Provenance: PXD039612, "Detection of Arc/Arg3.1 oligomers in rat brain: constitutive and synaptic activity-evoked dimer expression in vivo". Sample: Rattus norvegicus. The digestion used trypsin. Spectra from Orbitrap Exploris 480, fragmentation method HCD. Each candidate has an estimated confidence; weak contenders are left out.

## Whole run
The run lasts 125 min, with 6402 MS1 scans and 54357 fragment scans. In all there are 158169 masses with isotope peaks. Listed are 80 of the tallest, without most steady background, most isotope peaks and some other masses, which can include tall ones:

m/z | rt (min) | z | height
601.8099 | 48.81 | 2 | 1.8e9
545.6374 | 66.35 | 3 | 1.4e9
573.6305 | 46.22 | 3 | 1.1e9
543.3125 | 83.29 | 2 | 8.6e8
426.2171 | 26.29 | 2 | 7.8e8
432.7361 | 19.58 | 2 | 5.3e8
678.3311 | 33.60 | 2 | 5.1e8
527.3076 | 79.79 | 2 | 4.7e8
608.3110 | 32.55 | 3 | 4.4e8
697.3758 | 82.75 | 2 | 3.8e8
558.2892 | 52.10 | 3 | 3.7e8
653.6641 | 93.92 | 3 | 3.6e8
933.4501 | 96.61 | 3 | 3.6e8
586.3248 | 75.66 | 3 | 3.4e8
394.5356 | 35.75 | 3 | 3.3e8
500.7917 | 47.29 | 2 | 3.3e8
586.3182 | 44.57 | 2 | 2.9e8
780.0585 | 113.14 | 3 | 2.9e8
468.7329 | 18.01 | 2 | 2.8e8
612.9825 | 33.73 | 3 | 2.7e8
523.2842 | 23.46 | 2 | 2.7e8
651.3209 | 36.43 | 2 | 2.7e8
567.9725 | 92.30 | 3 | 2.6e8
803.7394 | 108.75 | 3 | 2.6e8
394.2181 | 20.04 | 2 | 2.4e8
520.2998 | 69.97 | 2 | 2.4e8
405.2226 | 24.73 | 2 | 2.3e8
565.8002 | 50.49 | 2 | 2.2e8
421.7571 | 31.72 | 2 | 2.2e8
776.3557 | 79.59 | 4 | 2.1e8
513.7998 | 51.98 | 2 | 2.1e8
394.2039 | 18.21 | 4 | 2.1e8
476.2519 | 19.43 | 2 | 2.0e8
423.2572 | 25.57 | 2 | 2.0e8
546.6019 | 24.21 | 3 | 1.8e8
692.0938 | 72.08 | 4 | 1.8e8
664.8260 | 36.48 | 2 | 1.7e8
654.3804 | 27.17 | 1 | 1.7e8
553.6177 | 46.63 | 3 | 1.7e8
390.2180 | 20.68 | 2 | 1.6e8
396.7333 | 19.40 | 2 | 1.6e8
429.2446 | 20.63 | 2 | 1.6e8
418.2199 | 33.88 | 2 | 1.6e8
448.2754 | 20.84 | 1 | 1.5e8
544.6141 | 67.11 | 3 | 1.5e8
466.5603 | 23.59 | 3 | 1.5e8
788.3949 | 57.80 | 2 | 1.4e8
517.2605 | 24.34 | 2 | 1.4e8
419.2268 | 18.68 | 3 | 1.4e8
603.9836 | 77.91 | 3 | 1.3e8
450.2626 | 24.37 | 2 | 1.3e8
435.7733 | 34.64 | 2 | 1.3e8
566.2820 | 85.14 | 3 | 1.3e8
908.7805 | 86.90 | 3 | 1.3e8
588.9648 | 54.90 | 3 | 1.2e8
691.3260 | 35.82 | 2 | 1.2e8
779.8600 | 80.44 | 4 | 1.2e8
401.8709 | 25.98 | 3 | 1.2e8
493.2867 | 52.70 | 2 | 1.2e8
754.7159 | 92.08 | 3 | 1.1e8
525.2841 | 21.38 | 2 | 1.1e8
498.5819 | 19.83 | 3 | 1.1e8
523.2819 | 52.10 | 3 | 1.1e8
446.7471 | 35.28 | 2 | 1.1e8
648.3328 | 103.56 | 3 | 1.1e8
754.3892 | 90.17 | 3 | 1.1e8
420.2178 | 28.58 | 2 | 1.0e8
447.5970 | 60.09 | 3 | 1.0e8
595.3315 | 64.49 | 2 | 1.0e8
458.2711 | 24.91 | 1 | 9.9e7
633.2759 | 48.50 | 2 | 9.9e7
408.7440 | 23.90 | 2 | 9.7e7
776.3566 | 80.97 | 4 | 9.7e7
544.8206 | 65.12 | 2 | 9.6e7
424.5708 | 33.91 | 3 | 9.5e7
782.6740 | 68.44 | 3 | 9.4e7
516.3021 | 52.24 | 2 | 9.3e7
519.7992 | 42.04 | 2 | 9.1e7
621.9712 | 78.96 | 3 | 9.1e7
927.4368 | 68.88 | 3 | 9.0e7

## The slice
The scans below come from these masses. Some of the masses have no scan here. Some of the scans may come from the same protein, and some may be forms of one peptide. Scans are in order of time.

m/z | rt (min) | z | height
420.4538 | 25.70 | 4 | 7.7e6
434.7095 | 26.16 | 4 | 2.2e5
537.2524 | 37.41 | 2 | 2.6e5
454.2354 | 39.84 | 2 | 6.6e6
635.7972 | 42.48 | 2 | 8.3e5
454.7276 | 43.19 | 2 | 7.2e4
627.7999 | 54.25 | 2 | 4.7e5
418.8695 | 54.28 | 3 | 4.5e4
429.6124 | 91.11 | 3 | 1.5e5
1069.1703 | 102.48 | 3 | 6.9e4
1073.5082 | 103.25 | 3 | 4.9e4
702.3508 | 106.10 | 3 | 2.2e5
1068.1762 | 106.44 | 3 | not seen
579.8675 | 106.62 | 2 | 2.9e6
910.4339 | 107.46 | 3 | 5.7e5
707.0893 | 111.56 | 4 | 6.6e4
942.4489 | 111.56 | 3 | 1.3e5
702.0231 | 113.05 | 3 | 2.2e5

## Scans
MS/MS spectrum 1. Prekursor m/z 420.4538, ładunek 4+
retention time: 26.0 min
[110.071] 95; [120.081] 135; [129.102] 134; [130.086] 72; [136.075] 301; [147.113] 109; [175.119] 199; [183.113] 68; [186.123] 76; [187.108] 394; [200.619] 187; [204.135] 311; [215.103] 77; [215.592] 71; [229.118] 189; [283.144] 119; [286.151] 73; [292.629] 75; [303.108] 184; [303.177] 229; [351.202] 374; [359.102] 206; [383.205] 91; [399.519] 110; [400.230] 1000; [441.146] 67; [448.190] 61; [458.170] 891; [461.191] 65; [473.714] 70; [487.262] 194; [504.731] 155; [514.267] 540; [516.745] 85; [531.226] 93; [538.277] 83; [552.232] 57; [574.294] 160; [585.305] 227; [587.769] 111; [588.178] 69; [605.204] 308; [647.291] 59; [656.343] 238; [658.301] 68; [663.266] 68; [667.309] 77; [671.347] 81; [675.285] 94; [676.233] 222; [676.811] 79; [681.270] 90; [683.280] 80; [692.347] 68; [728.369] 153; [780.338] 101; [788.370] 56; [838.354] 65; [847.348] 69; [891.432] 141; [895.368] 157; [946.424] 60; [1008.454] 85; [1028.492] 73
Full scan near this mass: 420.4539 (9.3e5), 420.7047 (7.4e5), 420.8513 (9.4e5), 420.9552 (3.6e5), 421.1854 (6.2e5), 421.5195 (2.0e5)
Matched peaks:
400.230,y3
136.075,Y immonium
303.177,y2
175.119,y1
487.262,y4
229.118,b2
200.619,y3^2+
574.294,y5
504.731,b9^2+
728.369,y7
891.432,y8
587.769,b11-18^2+
110.071,H immonium
383.205,y3-17
1008.454,b9
671.347,y6
667.309,y12-18^2+
1028.492,y9
286.151,y2-17
461.191,internal-EGHH
788.370,b7
Best candidate: IDVEGHHYGPSSPQR
Probability correct: 99%
Protein: Glycerophosphocholine cholinephosphodiesterase ENPP6 (Enpp6, B0BND0)

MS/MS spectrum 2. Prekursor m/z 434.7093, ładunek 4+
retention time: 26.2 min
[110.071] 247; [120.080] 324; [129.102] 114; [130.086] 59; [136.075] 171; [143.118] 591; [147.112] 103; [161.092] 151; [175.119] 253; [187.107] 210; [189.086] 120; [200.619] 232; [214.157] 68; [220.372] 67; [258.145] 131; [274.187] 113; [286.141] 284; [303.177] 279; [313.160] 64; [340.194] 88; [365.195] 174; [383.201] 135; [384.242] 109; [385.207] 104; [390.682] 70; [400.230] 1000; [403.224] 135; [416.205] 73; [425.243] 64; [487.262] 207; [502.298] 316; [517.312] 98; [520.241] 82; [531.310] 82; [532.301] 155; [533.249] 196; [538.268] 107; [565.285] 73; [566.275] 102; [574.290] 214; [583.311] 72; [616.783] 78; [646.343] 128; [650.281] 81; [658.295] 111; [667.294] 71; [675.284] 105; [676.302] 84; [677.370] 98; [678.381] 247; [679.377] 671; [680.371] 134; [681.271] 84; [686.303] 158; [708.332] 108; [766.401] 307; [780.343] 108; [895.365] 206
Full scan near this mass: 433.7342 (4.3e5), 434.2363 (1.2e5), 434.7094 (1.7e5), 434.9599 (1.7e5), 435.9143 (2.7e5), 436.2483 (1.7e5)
Against scan 1, this peptide measures about 57.02 Da heavier. The peaks in common include scan 1's y1, y2, y3, y3^2+, y4 and y5. Moved by the same mass, divided by the ion's charge: scan 1's b2 to 286.141, b9^2+ to 533.249.
Matched peaks:
400.230,y3
143.118,a1
286.141,b2
303.177,y2
175.119,y1
110.071,H immonium
200.619,y3^2+
574.290,y5
487.262,y4
533.249,b9^2+
136.075,Y immonium
383.201,y3-17
258.145,a2
708.332,b6
385.207,b3
676.302,y12^2+
Best candidate: (+57.02)-IDVEGHHYGPSSPQR
Probability correct: 70%
Lower-ranked matches: ID(+57.02)VEGHHYGPSSPQR, probability 5%
Protein: Glycerophosphocholine cholinephosphodiesterase ENPP6 (Enpp6, B0BND0), if the peptide is right

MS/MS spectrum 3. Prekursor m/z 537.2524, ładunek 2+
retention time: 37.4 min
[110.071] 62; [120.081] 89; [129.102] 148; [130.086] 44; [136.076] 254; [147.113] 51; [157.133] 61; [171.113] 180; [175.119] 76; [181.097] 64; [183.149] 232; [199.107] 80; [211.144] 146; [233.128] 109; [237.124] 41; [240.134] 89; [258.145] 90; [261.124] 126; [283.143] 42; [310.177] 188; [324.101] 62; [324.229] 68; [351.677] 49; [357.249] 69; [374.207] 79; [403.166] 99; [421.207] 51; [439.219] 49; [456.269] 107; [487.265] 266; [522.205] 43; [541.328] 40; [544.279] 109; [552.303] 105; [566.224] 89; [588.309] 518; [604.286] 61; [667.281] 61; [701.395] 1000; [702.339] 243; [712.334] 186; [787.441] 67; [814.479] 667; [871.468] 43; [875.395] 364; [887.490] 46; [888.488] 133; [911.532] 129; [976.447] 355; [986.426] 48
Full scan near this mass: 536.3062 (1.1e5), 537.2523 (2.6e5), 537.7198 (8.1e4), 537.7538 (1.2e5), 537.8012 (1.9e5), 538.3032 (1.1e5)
Matched peaks:
875.395,y6
976.447,y7
136.076,Y immonium
310.177,y2
712.334,y5
171.113,a2
129.102,y1-18
552.303,y4
403.166,internal-C(+57.02)LE
199.107,b2
181.097,b2-18
147.113,y1
421.207,y3-18
439.219,y3
130.086,y1-17
522.205,b4
Best candidate: PTYC(+57.02)LEYK
Probability correct: 99%
Protein: Glycerophosphocholine cholinephosphodiesterase ENPP6 (Enpp6, B0BND0)

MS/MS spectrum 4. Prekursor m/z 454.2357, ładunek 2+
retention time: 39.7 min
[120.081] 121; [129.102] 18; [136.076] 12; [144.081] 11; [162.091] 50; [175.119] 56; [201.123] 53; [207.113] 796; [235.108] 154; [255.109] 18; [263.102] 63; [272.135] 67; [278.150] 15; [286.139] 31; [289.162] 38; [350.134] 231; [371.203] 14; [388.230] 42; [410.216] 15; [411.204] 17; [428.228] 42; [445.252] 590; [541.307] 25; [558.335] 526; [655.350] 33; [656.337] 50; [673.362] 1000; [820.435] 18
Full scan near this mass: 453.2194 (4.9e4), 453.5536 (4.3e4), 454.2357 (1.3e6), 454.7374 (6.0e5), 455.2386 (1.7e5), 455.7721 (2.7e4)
Matched peaks:
673.362,y6
207.113,a2
445.252,y4
558.335,y5
350.134,b3
235.108,b2
120.081,F immonium
272.135,y2-17
263.102,internal-FD
175.119,y1
656.337,y6-17
388.230,y3
428.228,y4-17
289.162,y2
655.350,y6-18
286.139,internal-DIG
541.307,y5-17
820.435,y7
371.203,y3-17
Best candidate: SFDIGVNR
Probability correct: 99%
Protein: Glycerophosphocholine cholinephosphodiesterase ENPP6 (Enpp6, B0BND0)

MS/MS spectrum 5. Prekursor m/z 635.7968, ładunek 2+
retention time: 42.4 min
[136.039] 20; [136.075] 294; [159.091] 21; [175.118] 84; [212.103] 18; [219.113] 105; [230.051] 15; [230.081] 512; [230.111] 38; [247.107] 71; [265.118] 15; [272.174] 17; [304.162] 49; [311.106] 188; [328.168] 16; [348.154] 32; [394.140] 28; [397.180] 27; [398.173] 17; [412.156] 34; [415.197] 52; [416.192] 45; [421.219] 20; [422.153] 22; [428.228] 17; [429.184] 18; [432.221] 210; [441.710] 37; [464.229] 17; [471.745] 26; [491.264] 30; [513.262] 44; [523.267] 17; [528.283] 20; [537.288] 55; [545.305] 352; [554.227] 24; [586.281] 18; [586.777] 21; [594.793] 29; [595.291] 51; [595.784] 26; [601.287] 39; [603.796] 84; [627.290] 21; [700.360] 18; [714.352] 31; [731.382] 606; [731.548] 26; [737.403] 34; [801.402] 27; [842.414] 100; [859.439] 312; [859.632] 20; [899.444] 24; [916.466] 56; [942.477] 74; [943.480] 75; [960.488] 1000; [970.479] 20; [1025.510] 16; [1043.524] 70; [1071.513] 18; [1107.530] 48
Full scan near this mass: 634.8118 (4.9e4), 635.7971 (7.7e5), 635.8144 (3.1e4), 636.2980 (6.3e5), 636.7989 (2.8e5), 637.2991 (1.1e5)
Matched peaks:
960.488,y7
731.382,y5
545.305,y4
859.439,y6
136.075,Y immonium
432.221,y3
311.106,b2
842.414,y6-17
603.796,prec-64^2+
175.118,y1
943.480,y7-18 isotope
942.477,y7-18
247.107,b2-64
1043.524,y8-64
415.197,y3-17
304.162,y2
1107.530,y8
416.192,internal-TQW
412.156,b3
348.154,b3-64
714.352,y5-17
394.140,b3-18
471.745,y7-18^2+
627.290,prec-17^2+
159.091,W immonium
421.219,y6-18^2+
528.283,y4-17
428.228,internal-QWI
Best candidate: YM(+15.99)TQWIQER
Probability correct: 99%
Protein: Glycerophosphocholine cholinephosphodiesterase ENPP6 (Enpp6, B0BND0)

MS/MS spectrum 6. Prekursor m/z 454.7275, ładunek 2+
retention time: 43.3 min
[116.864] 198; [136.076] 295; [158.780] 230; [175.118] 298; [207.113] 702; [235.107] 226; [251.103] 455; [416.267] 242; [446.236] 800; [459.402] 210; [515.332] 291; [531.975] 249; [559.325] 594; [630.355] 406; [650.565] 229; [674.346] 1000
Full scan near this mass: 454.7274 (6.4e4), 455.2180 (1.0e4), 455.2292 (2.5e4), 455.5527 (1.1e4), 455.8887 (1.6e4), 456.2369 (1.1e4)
Relative to scan 4, this peptide measures about 0.98 Da heavier. Shared peaks include that scan's b2 and y1. Moved by the same mass: scan 4's y4 to 446.236, y5 to 559.325, y6 to 674.346.
Matched peaks:
674.346,y6
446.236,y4
207.113,a2
559.325,y5
175.118,y1
235.107,b2
Best candidate: SFDIGVN(+0.98)R
Probability correct: 95%
Protein: Glycerophosphocholine cholinephosphodiesterase ENPP6 (Enpp6, B0BND0)

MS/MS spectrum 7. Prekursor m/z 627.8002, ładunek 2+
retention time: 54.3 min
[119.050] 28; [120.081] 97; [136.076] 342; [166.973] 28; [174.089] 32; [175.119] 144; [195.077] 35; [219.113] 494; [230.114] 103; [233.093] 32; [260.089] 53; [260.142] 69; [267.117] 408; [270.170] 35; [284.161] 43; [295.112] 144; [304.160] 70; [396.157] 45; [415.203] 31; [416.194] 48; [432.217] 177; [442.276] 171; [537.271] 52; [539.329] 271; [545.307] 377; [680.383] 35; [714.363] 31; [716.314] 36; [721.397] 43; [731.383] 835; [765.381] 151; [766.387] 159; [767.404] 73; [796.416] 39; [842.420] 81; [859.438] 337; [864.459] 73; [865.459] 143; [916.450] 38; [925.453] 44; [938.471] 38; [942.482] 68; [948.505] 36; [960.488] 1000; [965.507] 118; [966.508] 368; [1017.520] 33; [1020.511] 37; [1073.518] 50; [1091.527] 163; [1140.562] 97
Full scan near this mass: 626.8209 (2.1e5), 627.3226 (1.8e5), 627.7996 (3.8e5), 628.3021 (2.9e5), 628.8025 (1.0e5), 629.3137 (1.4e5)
Against scan 5, the neutral mass is about 15.99 Da lighter. Shared peaks include scan 5's y1, y2, y3, y4, y5, y6 and y7. Shifted by that mass: that scan's b2 to 295.112, b3 to 396.157, y8 to 1091.527.
Matched peaks:
960.488,y7
731.383,y5
267.117,a2
545.307,y4
136.076,Y immonium
859.438,y6
432.217,y3
1091.527,y8
175.119,y1
295.112,b2
230.114,internal-TQ
842.420,y6-17
304.160,y2
942.482,y7-18
1073.518,y8-18
416.194,internal-TQW
396.157,b3
233.093,internal-MT
714.363,y5-17
Best candidate: YMTQWIQER
Probability correct: 99%
Protein: Glycerophosphocholine cholinephosphodiesterase ENPP6 (Enpp6, B0BND0)

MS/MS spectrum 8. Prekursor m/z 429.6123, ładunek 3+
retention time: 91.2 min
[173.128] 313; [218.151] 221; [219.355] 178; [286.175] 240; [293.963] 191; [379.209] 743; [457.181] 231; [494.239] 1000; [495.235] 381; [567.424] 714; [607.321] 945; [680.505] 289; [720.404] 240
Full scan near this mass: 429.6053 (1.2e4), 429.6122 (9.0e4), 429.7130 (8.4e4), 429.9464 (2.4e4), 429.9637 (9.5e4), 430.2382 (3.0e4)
Matched peaks:
494.239,y4
607.321,y5
379.209,y3
567.424,b5
680.505,b6
720.404,y6
Best candidate: KLLVLLLDGFR
Probability correct: 90%
Protein: Glycerophosphocholine cholinephosphodiesterase ENPP6 (Enpp6, B0BND0)

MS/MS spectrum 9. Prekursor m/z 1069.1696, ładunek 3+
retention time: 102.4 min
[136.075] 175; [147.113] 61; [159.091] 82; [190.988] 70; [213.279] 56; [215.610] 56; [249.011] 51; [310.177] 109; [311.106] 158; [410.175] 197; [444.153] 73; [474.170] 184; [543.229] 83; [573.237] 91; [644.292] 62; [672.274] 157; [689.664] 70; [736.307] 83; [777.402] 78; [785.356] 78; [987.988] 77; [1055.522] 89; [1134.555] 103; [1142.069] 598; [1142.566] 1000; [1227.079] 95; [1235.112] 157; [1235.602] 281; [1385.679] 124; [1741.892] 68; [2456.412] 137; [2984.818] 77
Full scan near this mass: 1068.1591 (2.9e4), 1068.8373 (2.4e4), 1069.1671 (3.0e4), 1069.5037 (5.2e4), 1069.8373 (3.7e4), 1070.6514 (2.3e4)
Matched peaks:
1142.566,y19^2+ isotope
1142.069,y19^2+
410.175,b3
474.170,internal-YM(+15.99)Y
136.075,Y immonium
1235.112,y20^2+
1385.679,y11
310.177,y2
573.237,b4
736.307,b5
159.091,W immonium
444.153,internal-PGC(+57.02)E
147.113,y1
Best candidate: VYM(+15.99)YYWPGC(+57.02)EVEILGVRPTYC(+57.02)LEYK at M+1
Probability correct: 90%
Protein: Glycerophosphocholine cholinephosphodiesterase ENPP6 (Enpp6, B0BND0)

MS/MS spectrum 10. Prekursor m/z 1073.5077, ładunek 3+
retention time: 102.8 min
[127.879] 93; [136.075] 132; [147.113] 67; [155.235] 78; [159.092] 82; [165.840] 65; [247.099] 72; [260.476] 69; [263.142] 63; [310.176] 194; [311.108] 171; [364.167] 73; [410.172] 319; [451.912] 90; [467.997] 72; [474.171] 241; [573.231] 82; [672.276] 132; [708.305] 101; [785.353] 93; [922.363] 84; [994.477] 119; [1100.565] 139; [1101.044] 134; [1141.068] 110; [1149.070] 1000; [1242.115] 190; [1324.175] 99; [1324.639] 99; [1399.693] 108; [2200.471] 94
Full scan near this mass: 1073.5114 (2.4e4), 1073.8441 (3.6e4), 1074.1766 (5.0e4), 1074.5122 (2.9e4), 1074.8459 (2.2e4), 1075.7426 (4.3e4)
Matched peaks:
1149.070,y19^2+
410.172,b3
474.171,internal-YM(+15.99)Y
310.176,y2
1242.115,y20^2+
311.108,internal-YM(+15.99)
136.075,Y immonium
1399.693,y11
922.363,b6
573.231,b4
159.092,W immonium
147.113,y1
263.142,b2
Best candidate: VYM(+15.99)YYWPGC(+57.02)EVEILGVR(+14.02)PTYC(+57.02)LEYK
Probability correct: 25%
Lower-ranked matches: VYM(+15.99)YYWPGC(+57.02)EVEILGVRPTYC(+57.02)LE(+14.02)YK, probability 10%
Protein: Glycerophosphocholine cholinephosphodiesterase ENPP6 (Enpp6, B0BND0), if the peptide is right

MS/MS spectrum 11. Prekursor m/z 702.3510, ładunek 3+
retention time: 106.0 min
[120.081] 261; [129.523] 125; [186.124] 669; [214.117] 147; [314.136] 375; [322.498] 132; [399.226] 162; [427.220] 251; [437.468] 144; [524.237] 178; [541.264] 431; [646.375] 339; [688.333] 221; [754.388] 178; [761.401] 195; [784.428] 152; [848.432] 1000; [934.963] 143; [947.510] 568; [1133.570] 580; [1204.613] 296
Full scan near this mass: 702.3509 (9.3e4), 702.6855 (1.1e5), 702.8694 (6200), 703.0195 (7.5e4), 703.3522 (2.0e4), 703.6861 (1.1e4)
Matched peaks:
848.432,y8
186.124,a2
1133.570,y11
947.510,y9
541.264,internal-PTDIN
314.136,internal-PTD
646.375,y6
1204.613,y12
120.081,F immonium
427.220,internal-PTDI
688.333,internal-PTDINF
761.401,y7
214.117,b2
Best candidate: NVPTDINFAN(+0.98)AVSDALDSLK
Probability correct: 80%
Lower-ranked matches: NVPTDIN(+0.98)FANAVSDALDSLK, probability 10%
Protein: Glycerophosphocholine cholinephosphodiesterase ENPP6 (Enpp6, B0BND0)

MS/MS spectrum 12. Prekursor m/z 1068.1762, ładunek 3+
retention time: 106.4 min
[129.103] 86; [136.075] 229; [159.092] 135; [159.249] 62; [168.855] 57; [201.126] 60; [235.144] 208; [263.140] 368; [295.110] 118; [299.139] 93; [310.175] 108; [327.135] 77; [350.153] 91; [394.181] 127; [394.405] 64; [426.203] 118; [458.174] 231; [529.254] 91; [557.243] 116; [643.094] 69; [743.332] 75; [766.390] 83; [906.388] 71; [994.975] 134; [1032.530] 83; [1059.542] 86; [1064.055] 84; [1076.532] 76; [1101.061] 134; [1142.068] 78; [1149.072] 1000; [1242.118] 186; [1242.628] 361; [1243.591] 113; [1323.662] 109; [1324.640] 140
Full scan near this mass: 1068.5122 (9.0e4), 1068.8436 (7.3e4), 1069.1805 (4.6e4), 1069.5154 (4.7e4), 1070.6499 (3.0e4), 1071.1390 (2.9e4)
Matched peaks:
1149.072,y19^2+
263.140,b2
1242.628,y20^2+ isotope
458.174,internal-YMY
136.075,Y immonium
235.144,a2
1242.118,y20^2+
159.092,W immonium
394.181,b3
295.110,internal-YM
557.243,b4
1323.662,y21^2+
310.175,y2
299.139,internal-YY-28
350.153,internal-YW
129.103,y1-18
327.135,internal-YY
906.388,b6
Best candidate: VYMYYWPGC(+57.02)EVEILGVR(+14.02)PTYC(+57.02)LEYK
Probability correct: 15%
Lower-ranked matches: VYMYYWPGC(+57.02)EVE(+14.02)ILGVRPTYC(+57.02)LEYK, probability 5%; VYMYYWPGC(+57.02)EVEILGVRPTYC(+57.02)LE(+14.02)YK, probability 5%; VYMYYWPGC(+57.02)E(+14.02)VEILGVRPTYC(+57.02)LEYK, probability 5%
Protein: Glycerophosphocholine cholinephosphodiesterase ENPP6 (Enpp6, B0BND0), if the peptide is right

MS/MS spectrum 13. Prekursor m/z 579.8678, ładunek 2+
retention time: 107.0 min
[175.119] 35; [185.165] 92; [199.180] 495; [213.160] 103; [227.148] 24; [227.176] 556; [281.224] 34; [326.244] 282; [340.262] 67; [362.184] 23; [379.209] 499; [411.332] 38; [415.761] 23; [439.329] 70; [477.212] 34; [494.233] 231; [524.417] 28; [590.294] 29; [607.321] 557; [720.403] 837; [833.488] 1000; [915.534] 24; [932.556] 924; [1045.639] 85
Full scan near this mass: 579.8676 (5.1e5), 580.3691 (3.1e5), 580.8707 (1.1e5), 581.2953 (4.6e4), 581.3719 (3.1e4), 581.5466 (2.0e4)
Against scan 8, this peptide measures about 128.09 Da lighter. The peaks in common include scan 8's y3, y4, y5 and y6. Shifted by that mass: that scan's b5 to 439.329 (b4 here).
Matched peaks:
833.488,y7
932.556,y8
720.403,y6
607.321,y5
227.176,b2
379.209,y3
199.180,a2
326.244,b3
494.233,y4
213.160,internal-LV
185.165,internal-LV-28
1045.639,y9
439.329,b4
340.262,internal-LLL
411.332,a4
175.119,y1
477.212,y4-17
590.294,y5-17
915.534,y8-17
362.184,y3-17
Best candidate: LLVLLLDGFR
Probability correct: 99%
Protein: Glycerophosphocholine cholinephosphodiesterase ENPP6 (Enpp6, B0BND0)

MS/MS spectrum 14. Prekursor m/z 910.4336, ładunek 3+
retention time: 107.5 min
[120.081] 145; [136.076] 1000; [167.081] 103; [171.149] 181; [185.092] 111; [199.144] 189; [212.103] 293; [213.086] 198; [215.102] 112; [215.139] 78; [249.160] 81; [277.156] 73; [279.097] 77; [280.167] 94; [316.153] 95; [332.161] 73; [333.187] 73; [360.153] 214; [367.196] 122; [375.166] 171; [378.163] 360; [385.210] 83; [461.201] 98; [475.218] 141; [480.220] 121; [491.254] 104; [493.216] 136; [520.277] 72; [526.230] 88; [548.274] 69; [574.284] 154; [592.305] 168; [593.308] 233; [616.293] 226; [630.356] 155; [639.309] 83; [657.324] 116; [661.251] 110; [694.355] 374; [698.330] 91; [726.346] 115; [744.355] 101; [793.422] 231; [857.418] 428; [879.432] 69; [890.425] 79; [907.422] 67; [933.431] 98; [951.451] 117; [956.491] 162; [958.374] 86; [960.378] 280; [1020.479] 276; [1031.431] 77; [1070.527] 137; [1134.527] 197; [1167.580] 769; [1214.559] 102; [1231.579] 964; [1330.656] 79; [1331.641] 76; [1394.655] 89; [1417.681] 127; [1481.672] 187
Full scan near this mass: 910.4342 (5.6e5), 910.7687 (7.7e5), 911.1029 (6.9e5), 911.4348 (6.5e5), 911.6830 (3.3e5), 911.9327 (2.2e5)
Matched peaks:
136.076,Y immonium
1231.579,y10
1167.580,y10-64
857.418,y7
694.355,y6
378.163,b3
212.103,internal-PN
1020.479,y8
593.308,y5
793.422,y7-64
616.293,y10^2+
360.153,b3-18
213.086,internal-PD
1134.527,y9
1481.672,y12
375.166,internal-YPN
592.305,b5
630.356,y6-64
574.284,b5-18
120.081,F immonium
1070.527,y9-64
1417.681,y12-64
480.220,y4
951.451,b8
657.324,internal-PDFPSL
215.102,b2
185.092,internal-PS
491.254,b4
167.081,internal-PS-18
1214.559,y10-17
933.431,b8-18
461.201,internal-TPDF
1394.655,y11
385.210,internal-PSLS
249.160,internal-YL-28
215.139,internal-LT
279.097,internal-DY
332.161,internal-FPS
333.187,y3
277.156,internal-YL
548.274,internal-PSLSY
Best candidate: VDYLTPDFPSLSYPNYYTLM(+15.99)TGR
Probability correct: 99%
Protein: Glycerophosphocholine cholinephosphodiesterase ENPP6 (Enpp6, B0BND0)

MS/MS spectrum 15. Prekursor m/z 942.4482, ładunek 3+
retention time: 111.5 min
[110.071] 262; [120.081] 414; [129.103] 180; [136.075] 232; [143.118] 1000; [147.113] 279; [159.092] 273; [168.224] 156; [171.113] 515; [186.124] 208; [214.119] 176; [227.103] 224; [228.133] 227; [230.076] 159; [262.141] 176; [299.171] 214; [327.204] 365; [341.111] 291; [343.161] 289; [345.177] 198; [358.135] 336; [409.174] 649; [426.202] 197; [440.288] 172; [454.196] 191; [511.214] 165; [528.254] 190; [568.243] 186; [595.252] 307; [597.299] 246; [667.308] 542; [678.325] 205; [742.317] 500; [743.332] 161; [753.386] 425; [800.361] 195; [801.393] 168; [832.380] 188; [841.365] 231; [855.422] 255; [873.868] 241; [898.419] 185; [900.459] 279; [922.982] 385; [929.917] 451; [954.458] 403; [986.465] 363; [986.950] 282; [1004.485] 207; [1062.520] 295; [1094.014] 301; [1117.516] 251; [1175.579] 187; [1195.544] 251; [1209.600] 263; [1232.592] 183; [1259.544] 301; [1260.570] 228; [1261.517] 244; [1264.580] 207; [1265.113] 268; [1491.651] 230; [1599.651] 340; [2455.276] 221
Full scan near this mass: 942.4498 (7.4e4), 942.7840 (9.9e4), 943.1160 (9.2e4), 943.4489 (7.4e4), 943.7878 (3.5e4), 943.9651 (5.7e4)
Matched peaks:
143.118,a2
409.174,y3
171.113,b2
742.317,y5
929.917,y15^2+
120.081,F immonium
954.458,y16-64^2+
327.204,internal-LNV
986.465,y16^2+
358.135,internal-QND
595.252,y4
1259.544,y10
343.161,internal-NDL
147.113,y1
159.092,W immonium
110.071,H immonium
855.422,y6
1195.544,y10-64
299.171,b3
678.325,y5-64
345.177,y3-64
129.103,y1-18
262.141,y2
440.288,internal-LNVI
511.214,b5-17
Best candidate: GLQNDLNVILFSDHGMTDIFWM(+15.99)DK
Probability correct: 90%
Protein: Glycerophosphocholine cholinephosphodiesterase ENPP6 (Enpp6, B0BND0)

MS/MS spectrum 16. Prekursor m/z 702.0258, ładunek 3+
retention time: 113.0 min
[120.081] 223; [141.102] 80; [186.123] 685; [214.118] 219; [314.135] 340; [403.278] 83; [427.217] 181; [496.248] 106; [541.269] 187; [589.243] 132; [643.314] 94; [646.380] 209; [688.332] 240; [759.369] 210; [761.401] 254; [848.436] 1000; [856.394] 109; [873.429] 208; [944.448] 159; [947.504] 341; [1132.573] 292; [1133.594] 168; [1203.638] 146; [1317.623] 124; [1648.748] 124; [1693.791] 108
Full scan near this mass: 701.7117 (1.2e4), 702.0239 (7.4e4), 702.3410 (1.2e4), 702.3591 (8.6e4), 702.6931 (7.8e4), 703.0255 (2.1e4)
Matched peaks:
848.436,y8
186.123,a2
947.504,y9
314.135,internal-PTD
1132.573,y11
761.401,y7
688.332,internal-PTDINF
120.081,F immonium
214.118,b2
646.380,y6
427.217,internal-PTDI
1203.638,y12
Best candidate: NVPTDINFANAVSDALDSLK
Probability correct: 90%
Protein: Glycerophosphocholine cholinephosphodiesterase ENPP6 (Enpp6, B0BND0)

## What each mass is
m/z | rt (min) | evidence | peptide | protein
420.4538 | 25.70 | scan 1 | IDVEGHHYGPSSPQR | Enpp6
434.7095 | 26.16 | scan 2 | (+57.02)-IDVEGHHYGPSSPQR (uncertain) | Enpp6, if the peptide is right
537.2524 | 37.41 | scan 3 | PTYC(+57.02)LEYK | Enpp6
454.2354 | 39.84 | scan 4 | SFDIGVNR | Enpp6
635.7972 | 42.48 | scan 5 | YM(+15.99)TQWIQER | Enpp6
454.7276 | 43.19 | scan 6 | SFDIGVN(+0.98)R | Enpp6
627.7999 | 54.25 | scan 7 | YMTQWIQER | Enpp6
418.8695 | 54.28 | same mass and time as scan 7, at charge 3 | YMTQWIQER | Enpp6
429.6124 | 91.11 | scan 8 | KLLVLLLDGFR | Enpp6
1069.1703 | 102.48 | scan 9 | VYM(+15.99)YYWPGC(+57.02)EVEILGVRPTYC(+57.02)LEYK at M+1 | Enpp6
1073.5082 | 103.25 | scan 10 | VYM(+15.99)YYWPGC(+57.02)EVEILGVR(+14.02)PTYC(+57.02)LEYK (only a guess) | Enpp6, if the peptide is right
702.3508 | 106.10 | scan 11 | NVPTDINFAN(+0.98)AVSDALDSLK (uncertain) | Enpp6
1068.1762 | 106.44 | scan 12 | VYMYYWPGC(+57.02)EVEILGVR(+14.02)PTYC(+57.02)LEYK (only a guess) | Enpp6, if the peptide is right
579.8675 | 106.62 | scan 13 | LLVLLLDGFR | Enpp6
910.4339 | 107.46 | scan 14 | VDYLTPDFPSLSYPNYYTLM(+15.99)TGR | Enpp6
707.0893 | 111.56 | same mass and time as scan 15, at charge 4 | GLQNDLNVILFSDHGMTDIFWM(+15.99)DK | Enpp6
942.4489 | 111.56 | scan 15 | GLQNDLNVILFSDHGMTDIFWM(+15.99)DK | Enpp6
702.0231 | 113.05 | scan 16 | NVPTDINFANAVSDALDSLK | Enpp6

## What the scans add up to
- Scans 1, 3, 4, 5, 6, 7, 8, 9, 11, 13, 14, 15 and 16: 10 peptides of Glycerophosphocholine cholinephosphodiesterase ENPP6 (Enpp6, B0BND0). These scans cover residues 25-35, 60-82, 102-109, 134-178, 192-206 and 219-251 of its 440 residues. Scans 2, 10 and 12 may belong here too.